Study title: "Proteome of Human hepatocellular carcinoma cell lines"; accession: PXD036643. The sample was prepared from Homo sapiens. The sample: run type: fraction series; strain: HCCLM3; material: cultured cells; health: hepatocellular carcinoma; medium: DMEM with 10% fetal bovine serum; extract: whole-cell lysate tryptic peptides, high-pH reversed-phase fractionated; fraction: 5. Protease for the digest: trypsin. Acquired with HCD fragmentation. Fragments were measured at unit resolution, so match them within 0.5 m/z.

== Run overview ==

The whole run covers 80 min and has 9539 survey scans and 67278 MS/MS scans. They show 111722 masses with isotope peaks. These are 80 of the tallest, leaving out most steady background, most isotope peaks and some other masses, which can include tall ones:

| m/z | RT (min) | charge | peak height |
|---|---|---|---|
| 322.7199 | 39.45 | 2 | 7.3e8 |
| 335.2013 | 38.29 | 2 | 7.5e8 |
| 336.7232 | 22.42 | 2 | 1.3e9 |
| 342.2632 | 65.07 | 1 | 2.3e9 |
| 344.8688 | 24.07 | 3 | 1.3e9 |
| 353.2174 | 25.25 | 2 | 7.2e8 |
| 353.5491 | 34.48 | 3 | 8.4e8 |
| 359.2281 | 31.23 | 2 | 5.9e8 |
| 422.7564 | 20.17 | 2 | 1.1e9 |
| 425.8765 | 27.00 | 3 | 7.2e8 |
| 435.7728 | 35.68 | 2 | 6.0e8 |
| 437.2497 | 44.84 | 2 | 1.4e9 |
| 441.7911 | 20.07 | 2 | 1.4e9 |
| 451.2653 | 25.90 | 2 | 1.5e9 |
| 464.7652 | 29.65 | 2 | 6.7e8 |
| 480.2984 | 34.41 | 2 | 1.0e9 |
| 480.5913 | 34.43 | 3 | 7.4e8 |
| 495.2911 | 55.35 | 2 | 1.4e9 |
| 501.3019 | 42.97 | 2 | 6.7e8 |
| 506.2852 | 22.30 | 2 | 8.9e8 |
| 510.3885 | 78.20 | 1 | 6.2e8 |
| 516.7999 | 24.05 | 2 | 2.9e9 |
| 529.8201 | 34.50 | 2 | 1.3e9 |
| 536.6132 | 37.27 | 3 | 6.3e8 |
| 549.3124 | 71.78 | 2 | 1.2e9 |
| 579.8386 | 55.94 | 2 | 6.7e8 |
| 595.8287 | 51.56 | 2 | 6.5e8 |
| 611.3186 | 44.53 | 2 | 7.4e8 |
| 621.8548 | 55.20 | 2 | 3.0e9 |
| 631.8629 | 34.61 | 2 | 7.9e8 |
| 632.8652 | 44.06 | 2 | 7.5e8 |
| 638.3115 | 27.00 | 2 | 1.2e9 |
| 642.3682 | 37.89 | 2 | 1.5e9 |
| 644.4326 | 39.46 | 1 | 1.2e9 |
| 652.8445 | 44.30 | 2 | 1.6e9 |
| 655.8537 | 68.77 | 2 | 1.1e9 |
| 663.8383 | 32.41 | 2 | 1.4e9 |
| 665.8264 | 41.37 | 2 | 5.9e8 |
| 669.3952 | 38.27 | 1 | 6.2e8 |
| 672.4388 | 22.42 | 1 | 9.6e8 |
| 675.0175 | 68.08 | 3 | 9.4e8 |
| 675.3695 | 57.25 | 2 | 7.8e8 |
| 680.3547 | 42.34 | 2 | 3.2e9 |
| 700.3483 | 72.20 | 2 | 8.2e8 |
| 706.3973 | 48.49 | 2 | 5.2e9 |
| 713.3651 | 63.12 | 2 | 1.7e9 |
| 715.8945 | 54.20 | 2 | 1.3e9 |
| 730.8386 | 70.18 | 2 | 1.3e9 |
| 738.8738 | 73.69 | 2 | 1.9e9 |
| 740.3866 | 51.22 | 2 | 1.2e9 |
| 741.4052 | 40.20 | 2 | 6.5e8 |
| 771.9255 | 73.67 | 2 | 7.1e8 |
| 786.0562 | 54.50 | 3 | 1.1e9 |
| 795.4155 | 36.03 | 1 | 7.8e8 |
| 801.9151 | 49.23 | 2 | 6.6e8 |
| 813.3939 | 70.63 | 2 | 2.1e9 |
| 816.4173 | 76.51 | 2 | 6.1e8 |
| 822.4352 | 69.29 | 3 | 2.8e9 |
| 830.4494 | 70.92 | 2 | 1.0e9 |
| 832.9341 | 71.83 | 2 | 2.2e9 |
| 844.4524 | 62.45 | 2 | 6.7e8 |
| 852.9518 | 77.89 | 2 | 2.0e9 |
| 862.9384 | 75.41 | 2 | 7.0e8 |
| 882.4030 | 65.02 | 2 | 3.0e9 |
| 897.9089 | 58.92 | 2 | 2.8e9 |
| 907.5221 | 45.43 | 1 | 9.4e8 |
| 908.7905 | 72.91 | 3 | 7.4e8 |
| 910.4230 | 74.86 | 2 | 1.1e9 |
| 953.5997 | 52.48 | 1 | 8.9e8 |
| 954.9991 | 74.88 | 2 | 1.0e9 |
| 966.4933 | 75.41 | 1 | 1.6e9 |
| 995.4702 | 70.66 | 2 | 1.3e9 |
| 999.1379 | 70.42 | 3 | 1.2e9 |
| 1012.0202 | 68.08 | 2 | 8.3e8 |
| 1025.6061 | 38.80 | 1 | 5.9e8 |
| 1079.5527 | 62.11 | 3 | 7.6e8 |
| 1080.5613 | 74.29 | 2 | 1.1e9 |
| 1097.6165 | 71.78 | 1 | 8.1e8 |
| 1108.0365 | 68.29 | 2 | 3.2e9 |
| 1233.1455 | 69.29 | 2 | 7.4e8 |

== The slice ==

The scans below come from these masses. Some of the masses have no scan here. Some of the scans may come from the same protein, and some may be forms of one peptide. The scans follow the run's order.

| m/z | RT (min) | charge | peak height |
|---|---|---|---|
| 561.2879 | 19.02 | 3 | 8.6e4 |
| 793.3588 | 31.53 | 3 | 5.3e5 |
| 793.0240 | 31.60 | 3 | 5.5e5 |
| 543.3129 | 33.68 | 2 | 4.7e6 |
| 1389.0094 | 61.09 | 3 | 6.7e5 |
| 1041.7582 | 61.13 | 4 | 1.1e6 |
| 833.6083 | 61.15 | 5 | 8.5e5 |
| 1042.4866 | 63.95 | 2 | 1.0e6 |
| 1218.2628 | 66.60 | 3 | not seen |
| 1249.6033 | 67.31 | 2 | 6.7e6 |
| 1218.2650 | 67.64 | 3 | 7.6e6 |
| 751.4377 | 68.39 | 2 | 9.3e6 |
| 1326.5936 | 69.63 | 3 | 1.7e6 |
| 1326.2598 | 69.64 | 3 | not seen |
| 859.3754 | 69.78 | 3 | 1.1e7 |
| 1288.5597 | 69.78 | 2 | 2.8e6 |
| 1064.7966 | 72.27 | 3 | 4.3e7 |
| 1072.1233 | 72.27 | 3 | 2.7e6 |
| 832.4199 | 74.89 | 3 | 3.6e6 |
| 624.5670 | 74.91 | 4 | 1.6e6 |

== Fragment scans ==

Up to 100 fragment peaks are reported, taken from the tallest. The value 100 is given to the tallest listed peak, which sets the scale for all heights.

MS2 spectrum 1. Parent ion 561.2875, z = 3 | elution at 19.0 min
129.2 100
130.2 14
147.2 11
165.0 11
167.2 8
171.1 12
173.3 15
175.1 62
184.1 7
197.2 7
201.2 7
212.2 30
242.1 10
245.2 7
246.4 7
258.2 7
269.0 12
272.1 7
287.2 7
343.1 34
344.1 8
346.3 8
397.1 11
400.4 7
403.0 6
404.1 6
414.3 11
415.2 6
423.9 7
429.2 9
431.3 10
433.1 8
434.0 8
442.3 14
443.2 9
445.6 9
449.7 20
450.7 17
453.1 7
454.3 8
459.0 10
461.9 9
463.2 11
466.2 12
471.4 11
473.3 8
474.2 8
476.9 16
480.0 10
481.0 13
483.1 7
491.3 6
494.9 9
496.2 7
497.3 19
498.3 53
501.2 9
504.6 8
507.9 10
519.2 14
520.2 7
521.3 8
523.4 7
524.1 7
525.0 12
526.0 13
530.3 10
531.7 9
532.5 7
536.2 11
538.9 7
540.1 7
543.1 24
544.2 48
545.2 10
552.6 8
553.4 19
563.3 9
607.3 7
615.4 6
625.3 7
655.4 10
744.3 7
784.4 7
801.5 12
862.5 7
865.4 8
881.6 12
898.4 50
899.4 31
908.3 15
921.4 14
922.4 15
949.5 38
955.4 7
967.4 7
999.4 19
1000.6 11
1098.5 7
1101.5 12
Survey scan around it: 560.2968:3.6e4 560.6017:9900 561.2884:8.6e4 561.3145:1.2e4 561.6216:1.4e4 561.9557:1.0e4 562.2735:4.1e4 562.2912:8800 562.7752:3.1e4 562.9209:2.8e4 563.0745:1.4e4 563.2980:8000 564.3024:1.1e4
Identified fragments: 129.2 [y1-18]; 147.2 [y1]; 242.1 [b2]; 258.2 [y2-17]; 449.7 [y8(2+)]; 519.2 [y4-17]; 536.2 [y4]; 607.3 [y5]; 615.4 [y11(2+)]; 744.3 [y6]; 784.4 [b7]; 801.5 [y7]; 881.6 [b8]; 898.4 [y8]; 899.4 [y8+i]; 999.4 [y9]; 1000.6 [y9+i]; 1098.5 [y10]
Rank 1: LKPNMVTPGHAC(cam)TQK (almost certain)

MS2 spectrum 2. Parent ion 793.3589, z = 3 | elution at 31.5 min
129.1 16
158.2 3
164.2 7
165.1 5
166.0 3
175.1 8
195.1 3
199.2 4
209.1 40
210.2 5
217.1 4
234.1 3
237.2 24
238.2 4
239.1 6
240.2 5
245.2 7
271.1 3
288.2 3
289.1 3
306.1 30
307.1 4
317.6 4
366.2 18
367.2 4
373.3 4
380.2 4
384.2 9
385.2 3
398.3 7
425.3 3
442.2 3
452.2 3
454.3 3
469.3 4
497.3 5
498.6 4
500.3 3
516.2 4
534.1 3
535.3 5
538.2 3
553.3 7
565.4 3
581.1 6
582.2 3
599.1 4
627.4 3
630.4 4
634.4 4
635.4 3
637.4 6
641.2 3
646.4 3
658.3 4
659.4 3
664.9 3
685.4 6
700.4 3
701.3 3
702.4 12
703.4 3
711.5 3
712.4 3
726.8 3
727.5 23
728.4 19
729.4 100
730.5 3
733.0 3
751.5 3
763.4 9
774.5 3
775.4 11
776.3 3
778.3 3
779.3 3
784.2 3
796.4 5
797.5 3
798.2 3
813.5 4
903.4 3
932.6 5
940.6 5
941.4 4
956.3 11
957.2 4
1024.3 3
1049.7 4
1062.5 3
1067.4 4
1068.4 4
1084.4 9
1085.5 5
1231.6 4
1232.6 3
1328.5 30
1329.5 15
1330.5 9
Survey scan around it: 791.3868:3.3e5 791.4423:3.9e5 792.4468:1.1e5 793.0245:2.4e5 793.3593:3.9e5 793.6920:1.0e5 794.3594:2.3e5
Identified fragments: 175.1 [y1]; 209.1 [a2]; 237.2 [b2]; 306.1 [y2]; 366.2 [b3-18]; 367.2 [b3-18+i]; 384.2 [b3]; 385.2 [b3+i]; 497.3 [b4]; 634.4 [b5]; 664.9 [y10(2+)]; 702.4 [b12-18(2+)]; 711.5 [b12(2+)]; 775.4 [b7-17]; 776.3 [b7-17+i]; 778.3 [y6-18]; 796.4 [y6]; 797.5 [y6+i]; 903.4 [b8-18]; 956.3 [y7]; 957.2 [y7+i]; 1049.7 [b9]; 1084.4 [y8]; 1085.5 [y8+i]; 1328.5 [y10]; 1329.5 [y10+i]
Rank 1: HVFIHTGEKPFQC(cam)SQC(cam)DMR isolated at M+1 (almost certain)

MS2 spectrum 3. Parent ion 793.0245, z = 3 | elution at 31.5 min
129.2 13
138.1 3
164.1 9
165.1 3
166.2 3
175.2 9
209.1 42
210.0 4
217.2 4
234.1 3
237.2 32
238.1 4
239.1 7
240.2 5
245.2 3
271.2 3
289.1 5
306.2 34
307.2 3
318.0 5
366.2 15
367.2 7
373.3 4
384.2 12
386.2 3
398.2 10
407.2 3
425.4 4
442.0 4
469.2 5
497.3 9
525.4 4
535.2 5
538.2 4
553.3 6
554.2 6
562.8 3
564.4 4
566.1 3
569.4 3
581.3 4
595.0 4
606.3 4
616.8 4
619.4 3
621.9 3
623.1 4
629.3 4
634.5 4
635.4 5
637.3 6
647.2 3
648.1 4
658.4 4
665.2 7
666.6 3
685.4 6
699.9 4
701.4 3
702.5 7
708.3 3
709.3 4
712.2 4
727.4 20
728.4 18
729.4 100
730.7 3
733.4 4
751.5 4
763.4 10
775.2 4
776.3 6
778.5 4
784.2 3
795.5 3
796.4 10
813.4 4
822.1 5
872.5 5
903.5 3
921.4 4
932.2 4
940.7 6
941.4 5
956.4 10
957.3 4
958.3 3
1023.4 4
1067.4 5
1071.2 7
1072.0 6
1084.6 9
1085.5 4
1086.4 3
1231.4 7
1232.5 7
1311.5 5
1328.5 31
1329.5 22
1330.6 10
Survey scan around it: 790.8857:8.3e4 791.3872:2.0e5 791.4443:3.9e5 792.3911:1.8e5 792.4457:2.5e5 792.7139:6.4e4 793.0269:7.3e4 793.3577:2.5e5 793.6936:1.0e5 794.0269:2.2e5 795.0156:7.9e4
Identified fragments: 175.2 [y1]; 209.1 [a2]; 237.2 [b2]; 289.1 [y2-17]; 306.2 [y2]; 366.2 [b3-18]; 384.2 [b3]; 497.3 [b4]; 525.4 [b9(2+)]; 581.3 [y4]; 634.5 [b5]; 709.3 [y5]; 796.4 [y6]; 872.5 [y14(2+)]; 921.4 [b8]; 956.4 [y7]; 957.3 [y7+i]; 1067.4 [y8-17]; 1071.2 [y17(2+)]; 1084.6 [y8]; 1085.5 [y8+i]; 1231.4 [y9]; 1232.5 [y9+i]; 1328.5 [y10]; 1329.5 [y10+i]
Rank 1: HVFIHTGEKPFQC(cam)SQC(cam)DMR (almost certain)

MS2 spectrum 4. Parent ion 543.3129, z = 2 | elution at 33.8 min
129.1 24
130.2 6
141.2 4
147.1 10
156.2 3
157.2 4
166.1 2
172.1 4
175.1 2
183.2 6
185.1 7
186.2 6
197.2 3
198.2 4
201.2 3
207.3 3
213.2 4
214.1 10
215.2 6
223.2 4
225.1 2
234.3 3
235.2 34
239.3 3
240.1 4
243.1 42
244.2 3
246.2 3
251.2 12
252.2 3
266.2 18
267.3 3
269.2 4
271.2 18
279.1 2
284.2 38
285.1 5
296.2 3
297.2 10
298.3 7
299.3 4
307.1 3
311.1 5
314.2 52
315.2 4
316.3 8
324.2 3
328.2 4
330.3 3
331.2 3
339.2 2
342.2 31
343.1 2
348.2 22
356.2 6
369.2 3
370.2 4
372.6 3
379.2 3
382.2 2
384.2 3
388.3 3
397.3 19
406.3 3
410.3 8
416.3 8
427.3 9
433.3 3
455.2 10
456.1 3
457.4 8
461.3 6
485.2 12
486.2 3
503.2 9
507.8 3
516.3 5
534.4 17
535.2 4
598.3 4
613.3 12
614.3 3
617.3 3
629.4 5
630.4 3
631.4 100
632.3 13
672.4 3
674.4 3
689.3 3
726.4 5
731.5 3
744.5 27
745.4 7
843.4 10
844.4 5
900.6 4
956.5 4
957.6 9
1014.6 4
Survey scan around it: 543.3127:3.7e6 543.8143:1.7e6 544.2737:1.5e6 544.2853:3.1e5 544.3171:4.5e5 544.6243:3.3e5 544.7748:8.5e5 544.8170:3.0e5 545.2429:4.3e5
Identified fragments: 129.1 [y1-18]; 147.1 [y1]; 225.1 [b2-18]; 243.1 [b2]; 314.2 [a3]; 324.2 [b3-18]; 342.2 [b3]; 427.3 [a4]; 455.2 [b4]; 456.1 [b4+i]; 485.2 [y4-18]; 503.2 [y4]; 534.4 [precursor-18(2+)]; 613.3 [y5-18]; 631.4 [y5]; 632.3 [y5+i]; 726.4 [y6-18]; 744.5 [y6]; 745.4 [y6+i]; 843.4 [y7]; 844.4 [y7+i]; 956.5 [y8]
Rank 1: ELVLQNELK (almost certain)

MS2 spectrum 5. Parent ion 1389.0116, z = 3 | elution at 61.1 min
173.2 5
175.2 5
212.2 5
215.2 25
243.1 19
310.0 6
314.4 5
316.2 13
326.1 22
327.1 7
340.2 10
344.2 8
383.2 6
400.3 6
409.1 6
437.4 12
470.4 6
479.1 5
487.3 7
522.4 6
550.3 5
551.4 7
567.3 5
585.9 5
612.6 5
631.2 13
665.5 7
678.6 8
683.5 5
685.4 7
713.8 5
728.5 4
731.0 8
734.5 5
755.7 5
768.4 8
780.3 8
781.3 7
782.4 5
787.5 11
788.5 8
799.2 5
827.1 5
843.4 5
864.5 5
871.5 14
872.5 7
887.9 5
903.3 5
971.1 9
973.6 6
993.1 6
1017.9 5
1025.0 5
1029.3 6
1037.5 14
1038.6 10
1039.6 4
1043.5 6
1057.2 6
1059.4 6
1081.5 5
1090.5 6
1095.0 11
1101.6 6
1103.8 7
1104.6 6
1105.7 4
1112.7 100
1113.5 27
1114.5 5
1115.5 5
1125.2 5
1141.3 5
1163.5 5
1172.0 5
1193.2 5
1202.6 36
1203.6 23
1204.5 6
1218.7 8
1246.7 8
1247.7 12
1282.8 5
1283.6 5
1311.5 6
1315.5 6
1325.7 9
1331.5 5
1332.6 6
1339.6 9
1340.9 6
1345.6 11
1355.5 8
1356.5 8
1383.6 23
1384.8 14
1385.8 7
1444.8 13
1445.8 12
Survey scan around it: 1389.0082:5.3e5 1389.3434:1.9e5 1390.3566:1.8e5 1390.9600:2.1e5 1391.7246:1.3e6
Identified fragments: 175.2 [y1]; 215.2 [a2]; 243.1 [b2]; 316.2 [a3 or y6(2+)]; 326.1 [b3-18]; 344.2 [b3]; 383.2 [y3-17]; 400.3 [y3]; 631.2 [y6]; 768.4 [b15(2+)]; 787.5 [y8]; 971.1 [b18(2+)]; 973.6 [y9]; 1101.6 [y10]; 1112.7 [y20(2+)]; 1125.2 [b21(2+)]; 1202.6 [y11]; 1203.6 [y11+i]; 1325.7 [b13]; 1444.8 [y13]; 1445.8 [y13+i]
Rank 1: ELTVDPTAAGDVRPIMHHPPNQIDDLETQWGVGSSPQR isolated at M+1 (highly likely)

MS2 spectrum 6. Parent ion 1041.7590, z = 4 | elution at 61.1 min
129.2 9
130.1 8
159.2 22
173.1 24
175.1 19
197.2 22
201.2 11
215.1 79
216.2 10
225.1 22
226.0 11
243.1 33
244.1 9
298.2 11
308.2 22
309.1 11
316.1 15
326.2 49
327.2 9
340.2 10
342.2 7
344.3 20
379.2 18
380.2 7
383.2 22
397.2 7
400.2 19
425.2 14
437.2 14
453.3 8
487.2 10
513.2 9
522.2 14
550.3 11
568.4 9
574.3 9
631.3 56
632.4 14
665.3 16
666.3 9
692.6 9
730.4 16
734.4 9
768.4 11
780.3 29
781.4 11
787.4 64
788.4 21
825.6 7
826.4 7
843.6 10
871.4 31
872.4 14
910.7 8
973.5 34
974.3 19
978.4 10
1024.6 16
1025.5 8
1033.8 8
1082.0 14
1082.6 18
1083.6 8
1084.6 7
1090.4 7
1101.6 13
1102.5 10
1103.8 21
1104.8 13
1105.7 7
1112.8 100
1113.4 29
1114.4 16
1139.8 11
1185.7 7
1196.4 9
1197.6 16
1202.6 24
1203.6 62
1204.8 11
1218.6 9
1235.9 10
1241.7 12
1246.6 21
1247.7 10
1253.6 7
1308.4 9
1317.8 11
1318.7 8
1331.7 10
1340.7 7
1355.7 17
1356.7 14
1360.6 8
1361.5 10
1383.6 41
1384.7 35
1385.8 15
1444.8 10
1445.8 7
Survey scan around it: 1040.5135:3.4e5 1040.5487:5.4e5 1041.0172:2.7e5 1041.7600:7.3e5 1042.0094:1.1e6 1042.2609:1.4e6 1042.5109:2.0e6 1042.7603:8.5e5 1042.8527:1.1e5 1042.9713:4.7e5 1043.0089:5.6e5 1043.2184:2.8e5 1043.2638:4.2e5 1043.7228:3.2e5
Identified fragments: 159.2 [immonium W]; 175.1 [y1]; 215.1 [a2]; 225.1 [b2-18]; 243.1 [b2]; 316.1 [a3 or y6(2+)]; 326.2 [b3-18]; 344.3 [b3]; 383.2 [y3-17]; 400.2 [y3]; 425.2 [b4-18]; 487.2 [y4]; 574.3 [y5]; 631.3 [y6]; 632.4 [y6+i]; 730.4 [y7]; 768.4 [b15(2+)]; 780.3 [y14(2+)]; 787.4 [y8]; 788.4 [y8+i]; 973.5 [y9]; 974.3 [y9+i]; 1101.6 [y10]; 1102.5 [y10+i]; 1112.8 [y20(2+)]; 1185.7 [y11-17]; 1202.6 [y11]; 1331.7 [y12]; 1360.6 [b25(2+)]; 1444.8 [y13]; 1445.8 [y13+i]
Rank 1: ELTVDPTAAGDVRPIMHHPPNQIDDLETQWGVGSSPQR (almost certain)

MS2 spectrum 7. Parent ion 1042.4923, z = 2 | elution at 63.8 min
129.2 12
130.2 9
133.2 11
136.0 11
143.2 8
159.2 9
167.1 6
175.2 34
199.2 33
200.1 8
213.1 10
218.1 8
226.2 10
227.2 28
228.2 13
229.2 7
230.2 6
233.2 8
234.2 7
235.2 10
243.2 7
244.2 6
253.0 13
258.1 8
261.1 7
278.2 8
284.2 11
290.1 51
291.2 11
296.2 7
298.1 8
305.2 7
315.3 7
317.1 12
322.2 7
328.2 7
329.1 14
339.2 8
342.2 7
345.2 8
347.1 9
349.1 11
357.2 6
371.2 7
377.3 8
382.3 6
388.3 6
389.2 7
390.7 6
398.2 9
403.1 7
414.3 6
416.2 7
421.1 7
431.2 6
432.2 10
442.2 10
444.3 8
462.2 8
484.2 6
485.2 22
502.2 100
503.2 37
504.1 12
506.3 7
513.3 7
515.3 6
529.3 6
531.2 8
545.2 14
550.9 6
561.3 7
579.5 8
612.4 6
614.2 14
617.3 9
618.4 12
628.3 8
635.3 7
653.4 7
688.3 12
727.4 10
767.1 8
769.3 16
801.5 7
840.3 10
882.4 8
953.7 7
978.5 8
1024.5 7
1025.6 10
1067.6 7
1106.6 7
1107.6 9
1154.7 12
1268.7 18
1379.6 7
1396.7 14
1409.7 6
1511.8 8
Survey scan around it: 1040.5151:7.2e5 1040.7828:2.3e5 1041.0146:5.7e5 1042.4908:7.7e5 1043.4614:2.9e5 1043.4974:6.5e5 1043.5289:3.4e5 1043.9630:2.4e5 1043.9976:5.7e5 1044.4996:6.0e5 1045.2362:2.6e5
Identified fragments: 175.2 [y1]; 261.1 [b2-17]; 278.2 [b2]; 305.2 [y2-17]; 322.2 [y2]; 347.1 [b3-18]; 485.2 [y3]; 545.2 [a5]; 614.2 [y4]; 688.3 [b6]; 727.4 [y5]; 840.3 [y6]; 1067.6 [y8]; 1154.7 [y9]; 1268.7 [y10]; 1379.6 [y11-17]; 1396.7 [y11]; 1511.8 [y12]
Rank 1: YNSAHDQNSNLLIEYFR (almost certain)

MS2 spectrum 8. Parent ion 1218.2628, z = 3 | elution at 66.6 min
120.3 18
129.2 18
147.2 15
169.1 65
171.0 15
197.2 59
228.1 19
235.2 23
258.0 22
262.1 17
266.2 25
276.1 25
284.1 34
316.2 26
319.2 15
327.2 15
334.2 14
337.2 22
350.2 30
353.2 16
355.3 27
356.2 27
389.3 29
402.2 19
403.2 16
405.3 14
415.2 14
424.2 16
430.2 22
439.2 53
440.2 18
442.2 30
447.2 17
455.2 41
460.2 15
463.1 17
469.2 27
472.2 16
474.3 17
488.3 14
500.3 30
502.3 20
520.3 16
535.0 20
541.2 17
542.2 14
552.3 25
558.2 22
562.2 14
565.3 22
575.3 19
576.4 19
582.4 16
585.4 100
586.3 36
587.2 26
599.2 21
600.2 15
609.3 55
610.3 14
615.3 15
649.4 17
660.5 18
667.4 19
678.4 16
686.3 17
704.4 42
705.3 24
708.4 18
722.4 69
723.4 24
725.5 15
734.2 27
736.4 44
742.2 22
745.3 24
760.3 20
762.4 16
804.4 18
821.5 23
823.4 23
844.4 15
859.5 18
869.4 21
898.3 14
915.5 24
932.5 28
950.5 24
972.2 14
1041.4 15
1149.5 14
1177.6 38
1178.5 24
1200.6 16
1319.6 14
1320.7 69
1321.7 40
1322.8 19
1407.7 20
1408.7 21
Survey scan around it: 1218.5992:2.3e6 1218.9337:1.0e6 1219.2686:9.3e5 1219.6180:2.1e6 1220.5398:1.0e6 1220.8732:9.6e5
Identified fragments: 147.2 [y1]; 276.1 [y2]; 389.3 [y3]; 430.2 [b5-17]; 447.2 [b5]; 488.3 [y4]; 558.2 [b6-17]; 575.3 [b6]; 585.4 [y5]; 586.3 [y5+i]; 704.4 [y13(2+) or y6-18]; 722.4 [y6]; 723.4 [y6+i]; 804.4 [b8]; 821.5 [y7]; 950.5 [y8]; 1319.6 [b14]; 1320.7 [y12]; 1321.7 [y12+i]; 1407.7 [y13 or b30-18(2+)]
Rank 1: GAGFNQNN(deam)GAGSENFGLGVVPVSASPSSVEVHPVLEK (more likely than not) or GAGFNQN(deam)NGAGSENFGLGVVPVSASPSSVEVHPVLEK (less likely)

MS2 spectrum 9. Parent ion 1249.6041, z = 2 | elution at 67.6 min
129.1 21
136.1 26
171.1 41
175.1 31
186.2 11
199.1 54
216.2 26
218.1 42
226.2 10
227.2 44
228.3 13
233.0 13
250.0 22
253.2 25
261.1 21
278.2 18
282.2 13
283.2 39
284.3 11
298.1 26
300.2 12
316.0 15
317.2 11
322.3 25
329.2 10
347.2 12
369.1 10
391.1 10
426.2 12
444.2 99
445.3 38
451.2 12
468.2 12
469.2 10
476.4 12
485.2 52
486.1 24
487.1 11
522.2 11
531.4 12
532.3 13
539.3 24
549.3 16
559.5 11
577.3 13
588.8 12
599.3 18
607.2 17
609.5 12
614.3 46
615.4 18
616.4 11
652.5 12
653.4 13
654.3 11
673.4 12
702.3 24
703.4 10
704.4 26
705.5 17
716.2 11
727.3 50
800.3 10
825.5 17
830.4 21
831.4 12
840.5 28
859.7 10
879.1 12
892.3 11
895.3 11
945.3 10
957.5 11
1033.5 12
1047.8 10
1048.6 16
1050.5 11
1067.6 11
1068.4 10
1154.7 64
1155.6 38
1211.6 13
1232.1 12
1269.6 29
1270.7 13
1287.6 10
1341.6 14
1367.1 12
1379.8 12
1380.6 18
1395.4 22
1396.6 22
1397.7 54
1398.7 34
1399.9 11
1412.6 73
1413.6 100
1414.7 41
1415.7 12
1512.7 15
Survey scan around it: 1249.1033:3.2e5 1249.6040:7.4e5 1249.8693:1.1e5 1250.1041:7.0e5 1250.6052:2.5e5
Relative to scan 7, this peptide measures about 414.22 Da heavier. Recurring here: that scan's y1, y2, y3, y4, y5, y6, y8 and y9.
Identified fragments: 136.1 [immonium Y]; 171.1 [a2]; 175.1 [y1]; 199.1 [b2]; 282.2 [b3-18]; 300.2 [b3]; 322.3 [y2]; 468.2 [y3-17]; 485.2 [y3]; 549.3 [a5]; 577.3 [b5]; 614.3 [y4]; 615.4 [y4+i]; 673.4 [b6-18]; 727.3 [y5]; 825.5 [y13(2+)]; 840.5 [y6]; 1050.5 [y8-17]; 1067.6 [y8]; 1154.7 [y9]; 1155.6 [y9+i]; 1211.6 [b11-18]; 1269.6 [y10]; 1270.7 [y10+i]; 1397.7 [y11]; 1398.7 [y11+i]; 1413.6 [b13-18]; 1414.7 [b13-18+i]; 1512.7 [y12]
Rank 1: VVTNYNSAHDQN(deam)SNLLIEYFR (more likely than not) or VVTNYNSAHDQNSN(deam)LLIEYFR (less likely)

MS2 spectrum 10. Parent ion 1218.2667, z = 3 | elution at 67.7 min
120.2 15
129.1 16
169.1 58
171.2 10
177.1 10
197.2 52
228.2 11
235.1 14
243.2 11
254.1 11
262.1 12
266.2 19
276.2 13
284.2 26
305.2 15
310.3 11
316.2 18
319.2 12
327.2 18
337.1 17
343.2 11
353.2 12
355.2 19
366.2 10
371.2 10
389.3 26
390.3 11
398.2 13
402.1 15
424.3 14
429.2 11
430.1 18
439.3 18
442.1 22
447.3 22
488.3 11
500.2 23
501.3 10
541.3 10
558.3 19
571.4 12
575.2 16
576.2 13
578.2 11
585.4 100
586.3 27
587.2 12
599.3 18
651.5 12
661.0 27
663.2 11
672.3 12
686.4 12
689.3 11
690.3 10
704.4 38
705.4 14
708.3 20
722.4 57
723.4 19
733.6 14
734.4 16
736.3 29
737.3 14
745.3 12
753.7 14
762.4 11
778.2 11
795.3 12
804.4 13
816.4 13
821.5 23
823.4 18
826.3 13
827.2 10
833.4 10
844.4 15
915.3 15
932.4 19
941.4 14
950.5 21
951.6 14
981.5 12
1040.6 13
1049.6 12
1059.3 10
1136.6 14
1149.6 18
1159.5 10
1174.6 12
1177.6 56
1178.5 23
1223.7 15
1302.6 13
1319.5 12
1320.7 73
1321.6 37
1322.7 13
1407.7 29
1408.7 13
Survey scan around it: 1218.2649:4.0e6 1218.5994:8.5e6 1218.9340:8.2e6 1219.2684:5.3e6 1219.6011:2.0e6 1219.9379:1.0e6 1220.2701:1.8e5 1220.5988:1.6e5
Identified fragments: 120.2 [immonium F]; 129.1 [b2]; 276.2 [y2]; 389.3 [y3]; 429.2 [b5-18]; 447.3 [b5]; 488.3 [y4]; 575.2 [b6]; 585.4 [y5]; 586.3 [y5+i]; 672.3 [b7-17]; 689.3 [b7]; 704.4 [y13(2+) or y6-18]; 722.4 [y6]; 723.4 [y6+i]; 821.5 [y7]; 932.4 [b10]; 950.5 [y8]; 951.6 [y8+i]; 1049.6 [y9]; 1136.6 [y10]; 1223.7 [y11]; 1302.6 [b28(2+) or b14-17]; 1319.5 [b14]; 1320.7 [y12]; 1321.6 [y12+i]; 1407.7 [y13 or b30-18(2+)]
Rank 1: GAGFNQNN(deam)GAGSENFGLGVVPVSASPSSVEVHPVLEK (more likely than not) or GAGFNQN(deam)NGAGSENFGLGVVPVSASPSSVEVHPVLEK (less likely)

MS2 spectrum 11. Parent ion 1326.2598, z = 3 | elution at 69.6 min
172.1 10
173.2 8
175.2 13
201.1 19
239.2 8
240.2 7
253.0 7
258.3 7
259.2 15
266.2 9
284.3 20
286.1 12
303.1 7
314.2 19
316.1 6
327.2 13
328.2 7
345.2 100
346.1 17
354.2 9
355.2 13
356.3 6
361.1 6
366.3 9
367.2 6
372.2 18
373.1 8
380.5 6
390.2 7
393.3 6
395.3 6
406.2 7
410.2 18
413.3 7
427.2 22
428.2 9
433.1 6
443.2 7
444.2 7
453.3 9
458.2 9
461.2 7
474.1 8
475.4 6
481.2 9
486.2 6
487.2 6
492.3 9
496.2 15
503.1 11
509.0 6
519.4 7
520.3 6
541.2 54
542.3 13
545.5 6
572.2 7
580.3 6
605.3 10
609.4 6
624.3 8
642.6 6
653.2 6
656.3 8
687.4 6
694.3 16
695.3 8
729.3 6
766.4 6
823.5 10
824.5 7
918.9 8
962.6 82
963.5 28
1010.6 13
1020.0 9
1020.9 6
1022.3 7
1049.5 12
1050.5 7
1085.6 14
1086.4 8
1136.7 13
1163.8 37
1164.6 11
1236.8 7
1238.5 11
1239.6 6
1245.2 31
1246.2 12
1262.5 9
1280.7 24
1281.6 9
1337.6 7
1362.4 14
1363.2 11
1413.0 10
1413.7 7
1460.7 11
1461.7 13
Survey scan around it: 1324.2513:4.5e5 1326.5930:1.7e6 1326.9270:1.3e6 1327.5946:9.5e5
Identified fragments: 175.2 [y1]; 201.1 [b2]; 258.3 [b3]; 327.2 [y3-18]; 345.2 [y3]; 354.2 [b4-18]; 355.2 [b4-17]; 372.2 [b4]; 443.2 [y4-17]; 486.2 [b5-17]; 503.1 [b5]; 605.3 [y5-18]; 694.3 [y6]; 695.3 [y6+i]; 823.5 [y7]; 962.6 [y17(2+)]; 1020.0 [y18(2+)]; 1049.5 [y9]; 1050.5 [y9+i]; 1085.6 [y19(2+)]; 1136.7 [y10]; 1163.8 [y21(2+)]; 1245.2 [y22(2+)]; 1280.7 [y23(2+)]; 1362.4 [y24(2+)]; 1413.0 [y25(2+)]; 1460.7 [y13]
Rank 1: LSGNMFSTGSGNTYAYGVMDSGYRPNLSPEEAYDLGR (almost certain)

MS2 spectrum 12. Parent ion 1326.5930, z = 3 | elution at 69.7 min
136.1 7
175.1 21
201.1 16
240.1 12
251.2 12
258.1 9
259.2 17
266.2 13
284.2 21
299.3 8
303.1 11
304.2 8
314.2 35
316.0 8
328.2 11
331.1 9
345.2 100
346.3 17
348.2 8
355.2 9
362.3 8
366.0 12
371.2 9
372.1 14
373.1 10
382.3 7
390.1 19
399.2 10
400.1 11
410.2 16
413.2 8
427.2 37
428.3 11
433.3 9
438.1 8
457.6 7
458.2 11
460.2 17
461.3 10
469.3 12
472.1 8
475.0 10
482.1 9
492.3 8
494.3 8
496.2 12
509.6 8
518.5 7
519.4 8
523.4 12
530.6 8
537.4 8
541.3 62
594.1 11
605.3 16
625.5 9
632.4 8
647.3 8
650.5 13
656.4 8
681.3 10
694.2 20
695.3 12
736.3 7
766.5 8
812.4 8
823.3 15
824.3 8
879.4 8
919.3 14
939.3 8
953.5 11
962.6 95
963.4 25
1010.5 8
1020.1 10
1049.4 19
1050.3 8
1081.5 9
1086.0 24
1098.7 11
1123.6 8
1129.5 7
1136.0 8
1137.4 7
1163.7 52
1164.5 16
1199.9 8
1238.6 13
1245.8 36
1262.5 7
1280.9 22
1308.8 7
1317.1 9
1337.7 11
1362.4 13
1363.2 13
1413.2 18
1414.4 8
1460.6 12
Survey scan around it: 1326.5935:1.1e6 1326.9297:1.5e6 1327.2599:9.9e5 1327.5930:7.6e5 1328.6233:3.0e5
Identified fragments: 136.1 [immonium Y]; 175.1 [y1]; 201.1 [b2]; 240.1 [b3-18]; 258.1 [b3]; 345.2 [y3]; 372.1 [b4]; 460.2 [y4]; 632.4 [b6-18]; 694.2 [y6]; 695.3 [y6+i]; 823.3 [y7]; 824.3 [y7+i]; 1049.4 [y9]; 1050.3 [y9+i]; 1086.0 [y19(2+)]; 1136.0 [y20(2+)]; 1163.7 [y21(2+)]; 1245.8 [y22(2+)]; 1280.9 [y23(2+)]; 1460.6 [a15]
Rank 1: LSGNMFSTGSGNTYAYGVMDSGYRPN(deam)LSPEEAYDLGR (about even) or LSGNMFSTGSGNTYAYGVMDSGYRPNLSPEEAYDLGR isolated at M+1 (less likely) or LSGNMFSTGSGN(deam)TYAYGVMDSGYRPNLSPEEAYDLGR (less likely)

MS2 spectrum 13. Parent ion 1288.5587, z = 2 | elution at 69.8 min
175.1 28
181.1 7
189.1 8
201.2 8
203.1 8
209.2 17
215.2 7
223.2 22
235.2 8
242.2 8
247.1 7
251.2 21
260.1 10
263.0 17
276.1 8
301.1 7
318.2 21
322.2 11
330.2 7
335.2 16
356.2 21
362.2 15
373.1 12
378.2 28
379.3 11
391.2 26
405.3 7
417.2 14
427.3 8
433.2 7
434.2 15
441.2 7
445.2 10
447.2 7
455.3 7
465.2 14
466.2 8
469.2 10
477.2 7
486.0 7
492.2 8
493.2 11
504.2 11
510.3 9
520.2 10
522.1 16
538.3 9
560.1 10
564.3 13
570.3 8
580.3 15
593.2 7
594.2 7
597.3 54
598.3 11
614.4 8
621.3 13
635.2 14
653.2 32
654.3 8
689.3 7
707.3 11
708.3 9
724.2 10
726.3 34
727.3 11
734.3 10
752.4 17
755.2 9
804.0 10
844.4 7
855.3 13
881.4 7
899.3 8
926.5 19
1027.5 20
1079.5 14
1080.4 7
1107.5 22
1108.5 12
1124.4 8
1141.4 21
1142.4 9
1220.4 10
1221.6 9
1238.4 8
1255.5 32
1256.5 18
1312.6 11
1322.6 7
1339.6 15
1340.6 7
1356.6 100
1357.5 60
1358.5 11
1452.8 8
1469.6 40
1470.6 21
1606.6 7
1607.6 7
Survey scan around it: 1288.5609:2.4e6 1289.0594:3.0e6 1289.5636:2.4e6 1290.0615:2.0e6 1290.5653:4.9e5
Identified fragments: 175.1 [y1]; 189.1 [b2]; 276.1 [b3]; 318.2 [y2-17]; 335.2 [y2]; 373.1 [b4-18]; 391.2 [b4]; 417.2 [y3-17]; 434.2 [y3]; 510.3 [a5]; 520.2 [b5-18]; 538.3 [b5]; 580.3 [y4-17]; 597.3 [y4]; 598.3 [y4+i]; 635.2 [b6-18]; 653.2 [b6]; 654.3 [b6+i]; 726.3 [y5]; 727.3 [y5+i]; 734.3 [b7-18]; 752.4 [b7]; 804.0 [y13(2+)]; 855.3 [y6]; 881.4 [b8-18]; 899.3 [b8]; 926.5 [y7]; 1027.5 [y8]; 1079.5 [a10]; 1107.5 [b10]; 1108.5 [b10+i]; 1124.4 [y9-17]; 1141.4 [y9]; 1142.4 [y9+i]; 1255.5 [y10]; 1256.5 [y10+i]; 1339.6 [y11-17]; 1340.6 [y11-17+i]; 1356.6 [y11]; 1357.5 [y11+i]; 1469.6 [y12]; 1470.6 [y12+i]; 1606.6 [y13]; 1607.6 [y13+i]
Rank 1: MGSDFDVFAHITNNTAEEYVC(cam)R (almost certain)

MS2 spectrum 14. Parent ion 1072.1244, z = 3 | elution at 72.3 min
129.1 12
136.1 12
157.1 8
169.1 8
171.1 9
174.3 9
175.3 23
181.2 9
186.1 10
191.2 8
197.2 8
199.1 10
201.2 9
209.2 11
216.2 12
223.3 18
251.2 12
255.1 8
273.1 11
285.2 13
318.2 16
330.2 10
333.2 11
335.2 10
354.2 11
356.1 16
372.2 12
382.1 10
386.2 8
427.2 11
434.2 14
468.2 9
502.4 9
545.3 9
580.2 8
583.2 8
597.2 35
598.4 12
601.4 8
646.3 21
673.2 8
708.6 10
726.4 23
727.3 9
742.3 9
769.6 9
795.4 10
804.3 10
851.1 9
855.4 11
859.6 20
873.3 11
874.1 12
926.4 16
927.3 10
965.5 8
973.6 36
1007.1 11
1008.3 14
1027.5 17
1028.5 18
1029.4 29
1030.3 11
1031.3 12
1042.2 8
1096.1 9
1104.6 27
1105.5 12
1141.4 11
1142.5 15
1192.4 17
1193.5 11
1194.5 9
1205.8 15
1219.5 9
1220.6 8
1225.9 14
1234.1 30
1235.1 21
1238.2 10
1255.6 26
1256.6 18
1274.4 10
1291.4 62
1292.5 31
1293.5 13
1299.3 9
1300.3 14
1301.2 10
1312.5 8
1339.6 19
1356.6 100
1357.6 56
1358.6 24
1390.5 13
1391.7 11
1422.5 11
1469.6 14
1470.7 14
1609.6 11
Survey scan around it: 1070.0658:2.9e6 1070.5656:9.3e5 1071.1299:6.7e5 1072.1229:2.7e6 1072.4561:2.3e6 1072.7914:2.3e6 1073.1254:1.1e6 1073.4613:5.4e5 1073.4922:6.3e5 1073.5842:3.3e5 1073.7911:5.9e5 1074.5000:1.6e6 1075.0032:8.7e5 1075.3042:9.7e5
Relative to scan 13, the neutral mass is about 638.25 Da heavier. The peaks in common include that scan's y5, y6, y7, y8, y9, y10, y11 and y12. Shifted by that mass: scan 13's b6 to 1291.4 (b12 here), b7 to 1390.5 (b13 here).
Identified fragments: 129.1 [a2]; 136.1 [immonium Y]; 157.1 [b2]; 175.3 [y1]; 285.2 [b3]; 318.2 [y2-17]; 335.2 [y2]; 354.2 [b4-18]; 372.2 [b4]; 434.2 [y3]; 597.2 [y4]; 598.4 [y4+i]; 726.4 [y5]; 727.3 [y5+i]; 855.4 [y6]; 926.4 [y7]; 927.3 [y7+i]; 1027.5 [y8]; 1028.5 [b19-18(2+)]; 1031.3 [y17(2+)]; 1104.6 [y18(2+)]; 1141.4 [y9]; 1205.8 [y20(2+)]; 1234.1 [y21(2+)]; 1255.6 [y10]; 1256.6 [y10+i]; 1274.4 [b12-17]; 1291.4 [b12]; 1292.5 [b12+i]; 1339.6 [y11-17]; 1356.6 [y11]; 1357.6 [y11+i]; 1390.5 [b13]; 1391.7 [b13+i]; 1469.6 [y12]; 1470.7 [y12+i]
Rank 1: VGQSMNMGSDFDVFAHITNNTAEEYVC(cam)R and a sodium ion in place of a proton (+21.982 Da), position not fixed by the fragments (highly likely)

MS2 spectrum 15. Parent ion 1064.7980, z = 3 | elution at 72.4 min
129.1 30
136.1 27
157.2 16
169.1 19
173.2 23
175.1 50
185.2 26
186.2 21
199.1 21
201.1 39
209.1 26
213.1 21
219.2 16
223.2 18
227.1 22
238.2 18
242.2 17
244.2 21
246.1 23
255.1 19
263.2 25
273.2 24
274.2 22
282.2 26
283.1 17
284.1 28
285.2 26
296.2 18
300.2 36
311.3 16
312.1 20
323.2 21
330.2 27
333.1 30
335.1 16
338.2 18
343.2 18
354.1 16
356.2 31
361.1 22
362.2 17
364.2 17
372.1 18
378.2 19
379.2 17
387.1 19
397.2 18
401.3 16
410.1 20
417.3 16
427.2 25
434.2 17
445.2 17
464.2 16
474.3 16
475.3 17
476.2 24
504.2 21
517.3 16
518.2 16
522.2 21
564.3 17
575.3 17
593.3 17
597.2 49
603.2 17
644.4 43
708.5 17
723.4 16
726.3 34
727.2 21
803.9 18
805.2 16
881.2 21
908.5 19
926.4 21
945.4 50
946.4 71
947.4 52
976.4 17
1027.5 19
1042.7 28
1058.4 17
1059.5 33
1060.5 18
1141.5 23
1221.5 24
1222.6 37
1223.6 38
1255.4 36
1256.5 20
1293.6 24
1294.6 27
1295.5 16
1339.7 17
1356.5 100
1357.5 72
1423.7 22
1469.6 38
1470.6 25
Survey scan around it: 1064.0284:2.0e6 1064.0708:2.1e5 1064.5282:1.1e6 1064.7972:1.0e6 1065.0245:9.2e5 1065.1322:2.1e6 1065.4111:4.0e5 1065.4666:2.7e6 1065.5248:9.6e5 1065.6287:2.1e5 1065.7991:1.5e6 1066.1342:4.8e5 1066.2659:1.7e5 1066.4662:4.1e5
Compared with scan 14, this peptide measures about 21.98 Da lighter. Shared peaks include that scan's y4, y5, y7, y8, y9, y10, y11 and y12.
Identified fragments: 129.1 [a2]; 136.1 [immonium Y]; 175.1 [y1]; 335.1 [y2]; 354.1 [b4-18]; 372.1 [b4]; 434.2 [y3]; 597.2 [y4]; 726.3 [y5]; 803.9 [y13(2+)]; 805.2 [b8]; 926.4 [y7]; 1027.5 [y8]; 1141.5 [y9]; 1255.4 [y10]; 1256.5 [y10+i]; 1356.5 [y11]; 1357.5 [y11+i]; 1469.6 [y12]; 1470.6 [y12+i]
Rank 1: VGQSMNMGSDFDVFAHITNNTAEEYVC(cam)R (almost certain)

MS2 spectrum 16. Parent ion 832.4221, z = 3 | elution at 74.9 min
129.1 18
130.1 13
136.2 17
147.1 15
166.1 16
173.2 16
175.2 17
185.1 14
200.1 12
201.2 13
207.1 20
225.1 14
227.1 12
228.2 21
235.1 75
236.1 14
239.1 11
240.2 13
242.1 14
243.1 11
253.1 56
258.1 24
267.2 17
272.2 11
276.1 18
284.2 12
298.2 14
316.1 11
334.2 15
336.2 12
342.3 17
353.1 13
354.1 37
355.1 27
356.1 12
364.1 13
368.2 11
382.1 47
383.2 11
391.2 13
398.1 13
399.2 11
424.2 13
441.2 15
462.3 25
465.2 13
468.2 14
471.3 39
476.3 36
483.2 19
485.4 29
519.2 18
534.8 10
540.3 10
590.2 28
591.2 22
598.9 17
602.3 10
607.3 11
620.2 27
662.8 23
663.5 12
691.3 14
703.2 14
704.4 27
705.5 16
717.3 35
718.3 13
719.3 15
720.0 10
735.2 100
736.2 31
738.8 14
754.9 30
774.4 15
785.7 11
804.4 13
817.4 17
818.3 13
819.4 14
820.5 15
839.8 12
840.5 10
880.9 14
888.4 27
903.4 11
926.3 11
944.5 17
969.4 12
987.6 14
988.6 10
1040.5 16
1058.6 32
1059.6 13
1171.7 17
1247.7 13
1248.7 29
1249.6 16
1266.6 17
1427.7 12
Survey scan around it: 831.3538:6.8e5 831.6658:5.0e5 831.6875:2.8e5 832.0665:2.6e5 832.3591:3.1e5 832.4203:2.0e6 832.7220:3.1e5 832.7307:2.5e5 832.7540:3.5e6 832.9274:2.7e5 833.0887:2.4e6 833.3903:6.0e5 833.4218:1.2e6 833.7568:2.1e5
Identified fragments: 129.1 [y1-18]; 147.1 [y1]; 225.1 [a2]; 235.1 [b2-18]; 253.1 [b2]; 258.1 [y2-18]; 276.1 [y2]; 354.1 [a3]; 364.1 [b3-18]; 368.2 [b6(2+)]; 382.1 [b3]; 383.2 [b3+i]; 476.3 [y4]; 519.2 [b4]; 534.8 [b9(2+)]; 598.9 [b10(2+)]; 620.2 [b5]; 662.8 [b11(2+)]; 704.4 [y6]; 705.5 [y6+i]; 717.3 [b6-18]; 718.3 [b6-18+i]; 719.3 [b12(2+)]; 735.2 [b6]; 736.2 [b6+i]; 754.9 [b13(2+)]; 804.4 [b14(2+)]; 817.4 [y7]; 839.8 [b15(2+)]; 888.4 [y8]; 987.6 [y9]; 988.6 [y9+i]; 1040.5 [y10-18]; 1058.6 [y10]; 1059.6 [y10+i]; 1171.7 [y11]; 1427.7 [y13]
Rank 1: DHEHTDPHVQQIAVAILDSLEK (almost certain)

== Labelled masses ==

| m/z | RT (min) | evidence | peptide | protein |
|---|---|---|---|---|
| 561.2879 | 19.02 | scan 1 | LKPNMVTPGHAC(cam)TQK | ALDOA |
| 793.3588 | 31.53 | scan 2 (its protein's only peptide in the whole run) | HVFIHTGEKPFQC(cam)SQC(cam)DMR isolated at M+1 | ZNF148 (rests on one peptide) |
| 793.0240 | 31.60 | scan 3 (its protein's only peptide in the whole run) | HVFIHTGEKPFQC(cam)SQC(cam)DMR | ZNF148 (rests on one peptide) |
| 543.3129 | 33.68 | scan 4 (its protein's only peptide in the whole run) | ELVLQNELK | STARD9 (rests on one peptide) |
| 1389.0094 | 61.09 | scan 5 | ELTVDPTAAGDVRPIMHHPPNQIDDLETQWGVGSSPQR isolated at M+1 | KIF2A |
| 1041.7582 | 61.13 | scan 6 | ELTVDPTAAGDVRPIMHHPPNQIDDLETQWGVGSSPQR | KIF2A |
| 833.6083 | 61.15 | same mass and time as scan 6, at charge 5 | ELTVDPTAAGDVRPIMHHPPNQIDDLETQWGVGSSPQR | KIF2A |
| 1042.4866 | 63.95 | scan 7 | YNSAHDQNSNLLIEYFR | TGM2 |
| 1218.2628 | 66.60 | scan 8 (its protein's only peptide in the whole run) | GAGFNQNN(deam)GAGSENFGLGVVPVSASPSSVEVHPVLEK (site uncertain) | YTHDF3 (rests on one peptide) |
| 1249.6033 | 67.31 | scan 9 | VVTNYNSAHDQN(deam)SNLLIEYFR (site uncertain) | TGM2 |
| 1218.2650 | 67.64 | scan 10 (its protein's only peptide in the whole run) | GAGFNQNN(deam)GAGSENFGLGVVPVSASPSSVEVHPVLEK (site uncertain) | YTHDF3 (rests on one peptide) |
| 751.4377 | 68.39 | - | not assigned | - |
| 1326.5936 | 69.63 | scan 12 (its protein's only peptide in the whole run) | LSGNMFSTGSGNTYAYGVMDSGYRPN(deam)LSPEEAYDLGR (modification uncertain) | PSMB8 (rests on one peptide) |
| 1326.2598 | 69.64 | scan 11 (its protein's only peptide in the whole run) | LSGNMFSTGSGNTYAYGVMDSGYRPNLSPEEAYDLGR | PSMB8 (rests on one peptide) |
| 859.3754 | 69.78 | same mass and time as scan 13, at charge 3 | MGSDFDVFAHITNNTAEEYVC(cam)R | TGM2 |
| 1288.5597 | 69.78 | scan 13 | MGSDFDVFAHITNNTAEEYVC(cam)R | TGM2 |
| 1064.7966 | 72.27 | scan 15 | VGQSMNMGSDFDVFAHITNNTAEEYVC(cam)R | TGM2 |
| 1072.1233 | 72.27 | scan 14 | VGQSMNMGSDFDVFAHITNNTAEEYVC(cam)R and a sodium ion in place of a proton (+21.982 Da), position not fixed by the fragments | TGM2 |
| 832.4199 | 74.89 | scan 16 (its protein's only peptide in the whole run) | DHEHTDPHVQQIAVAILDSLEK | ZYG11B (rests on one peptide) |
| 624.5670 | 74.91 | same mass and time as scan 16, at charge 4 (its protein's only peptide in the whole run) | DHEHTDPHVQQIAVAILDSLEK | ZYG11B (rests on one peptide) |

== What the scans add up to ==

- Scans 7, 9, 13, 14 and 15: 4 peptides of Protein-glutamine gamma-glutamyltransferase 2 (TGM2, P21980). These scans cover residues 297-317 and 479-506 of its 687 residues.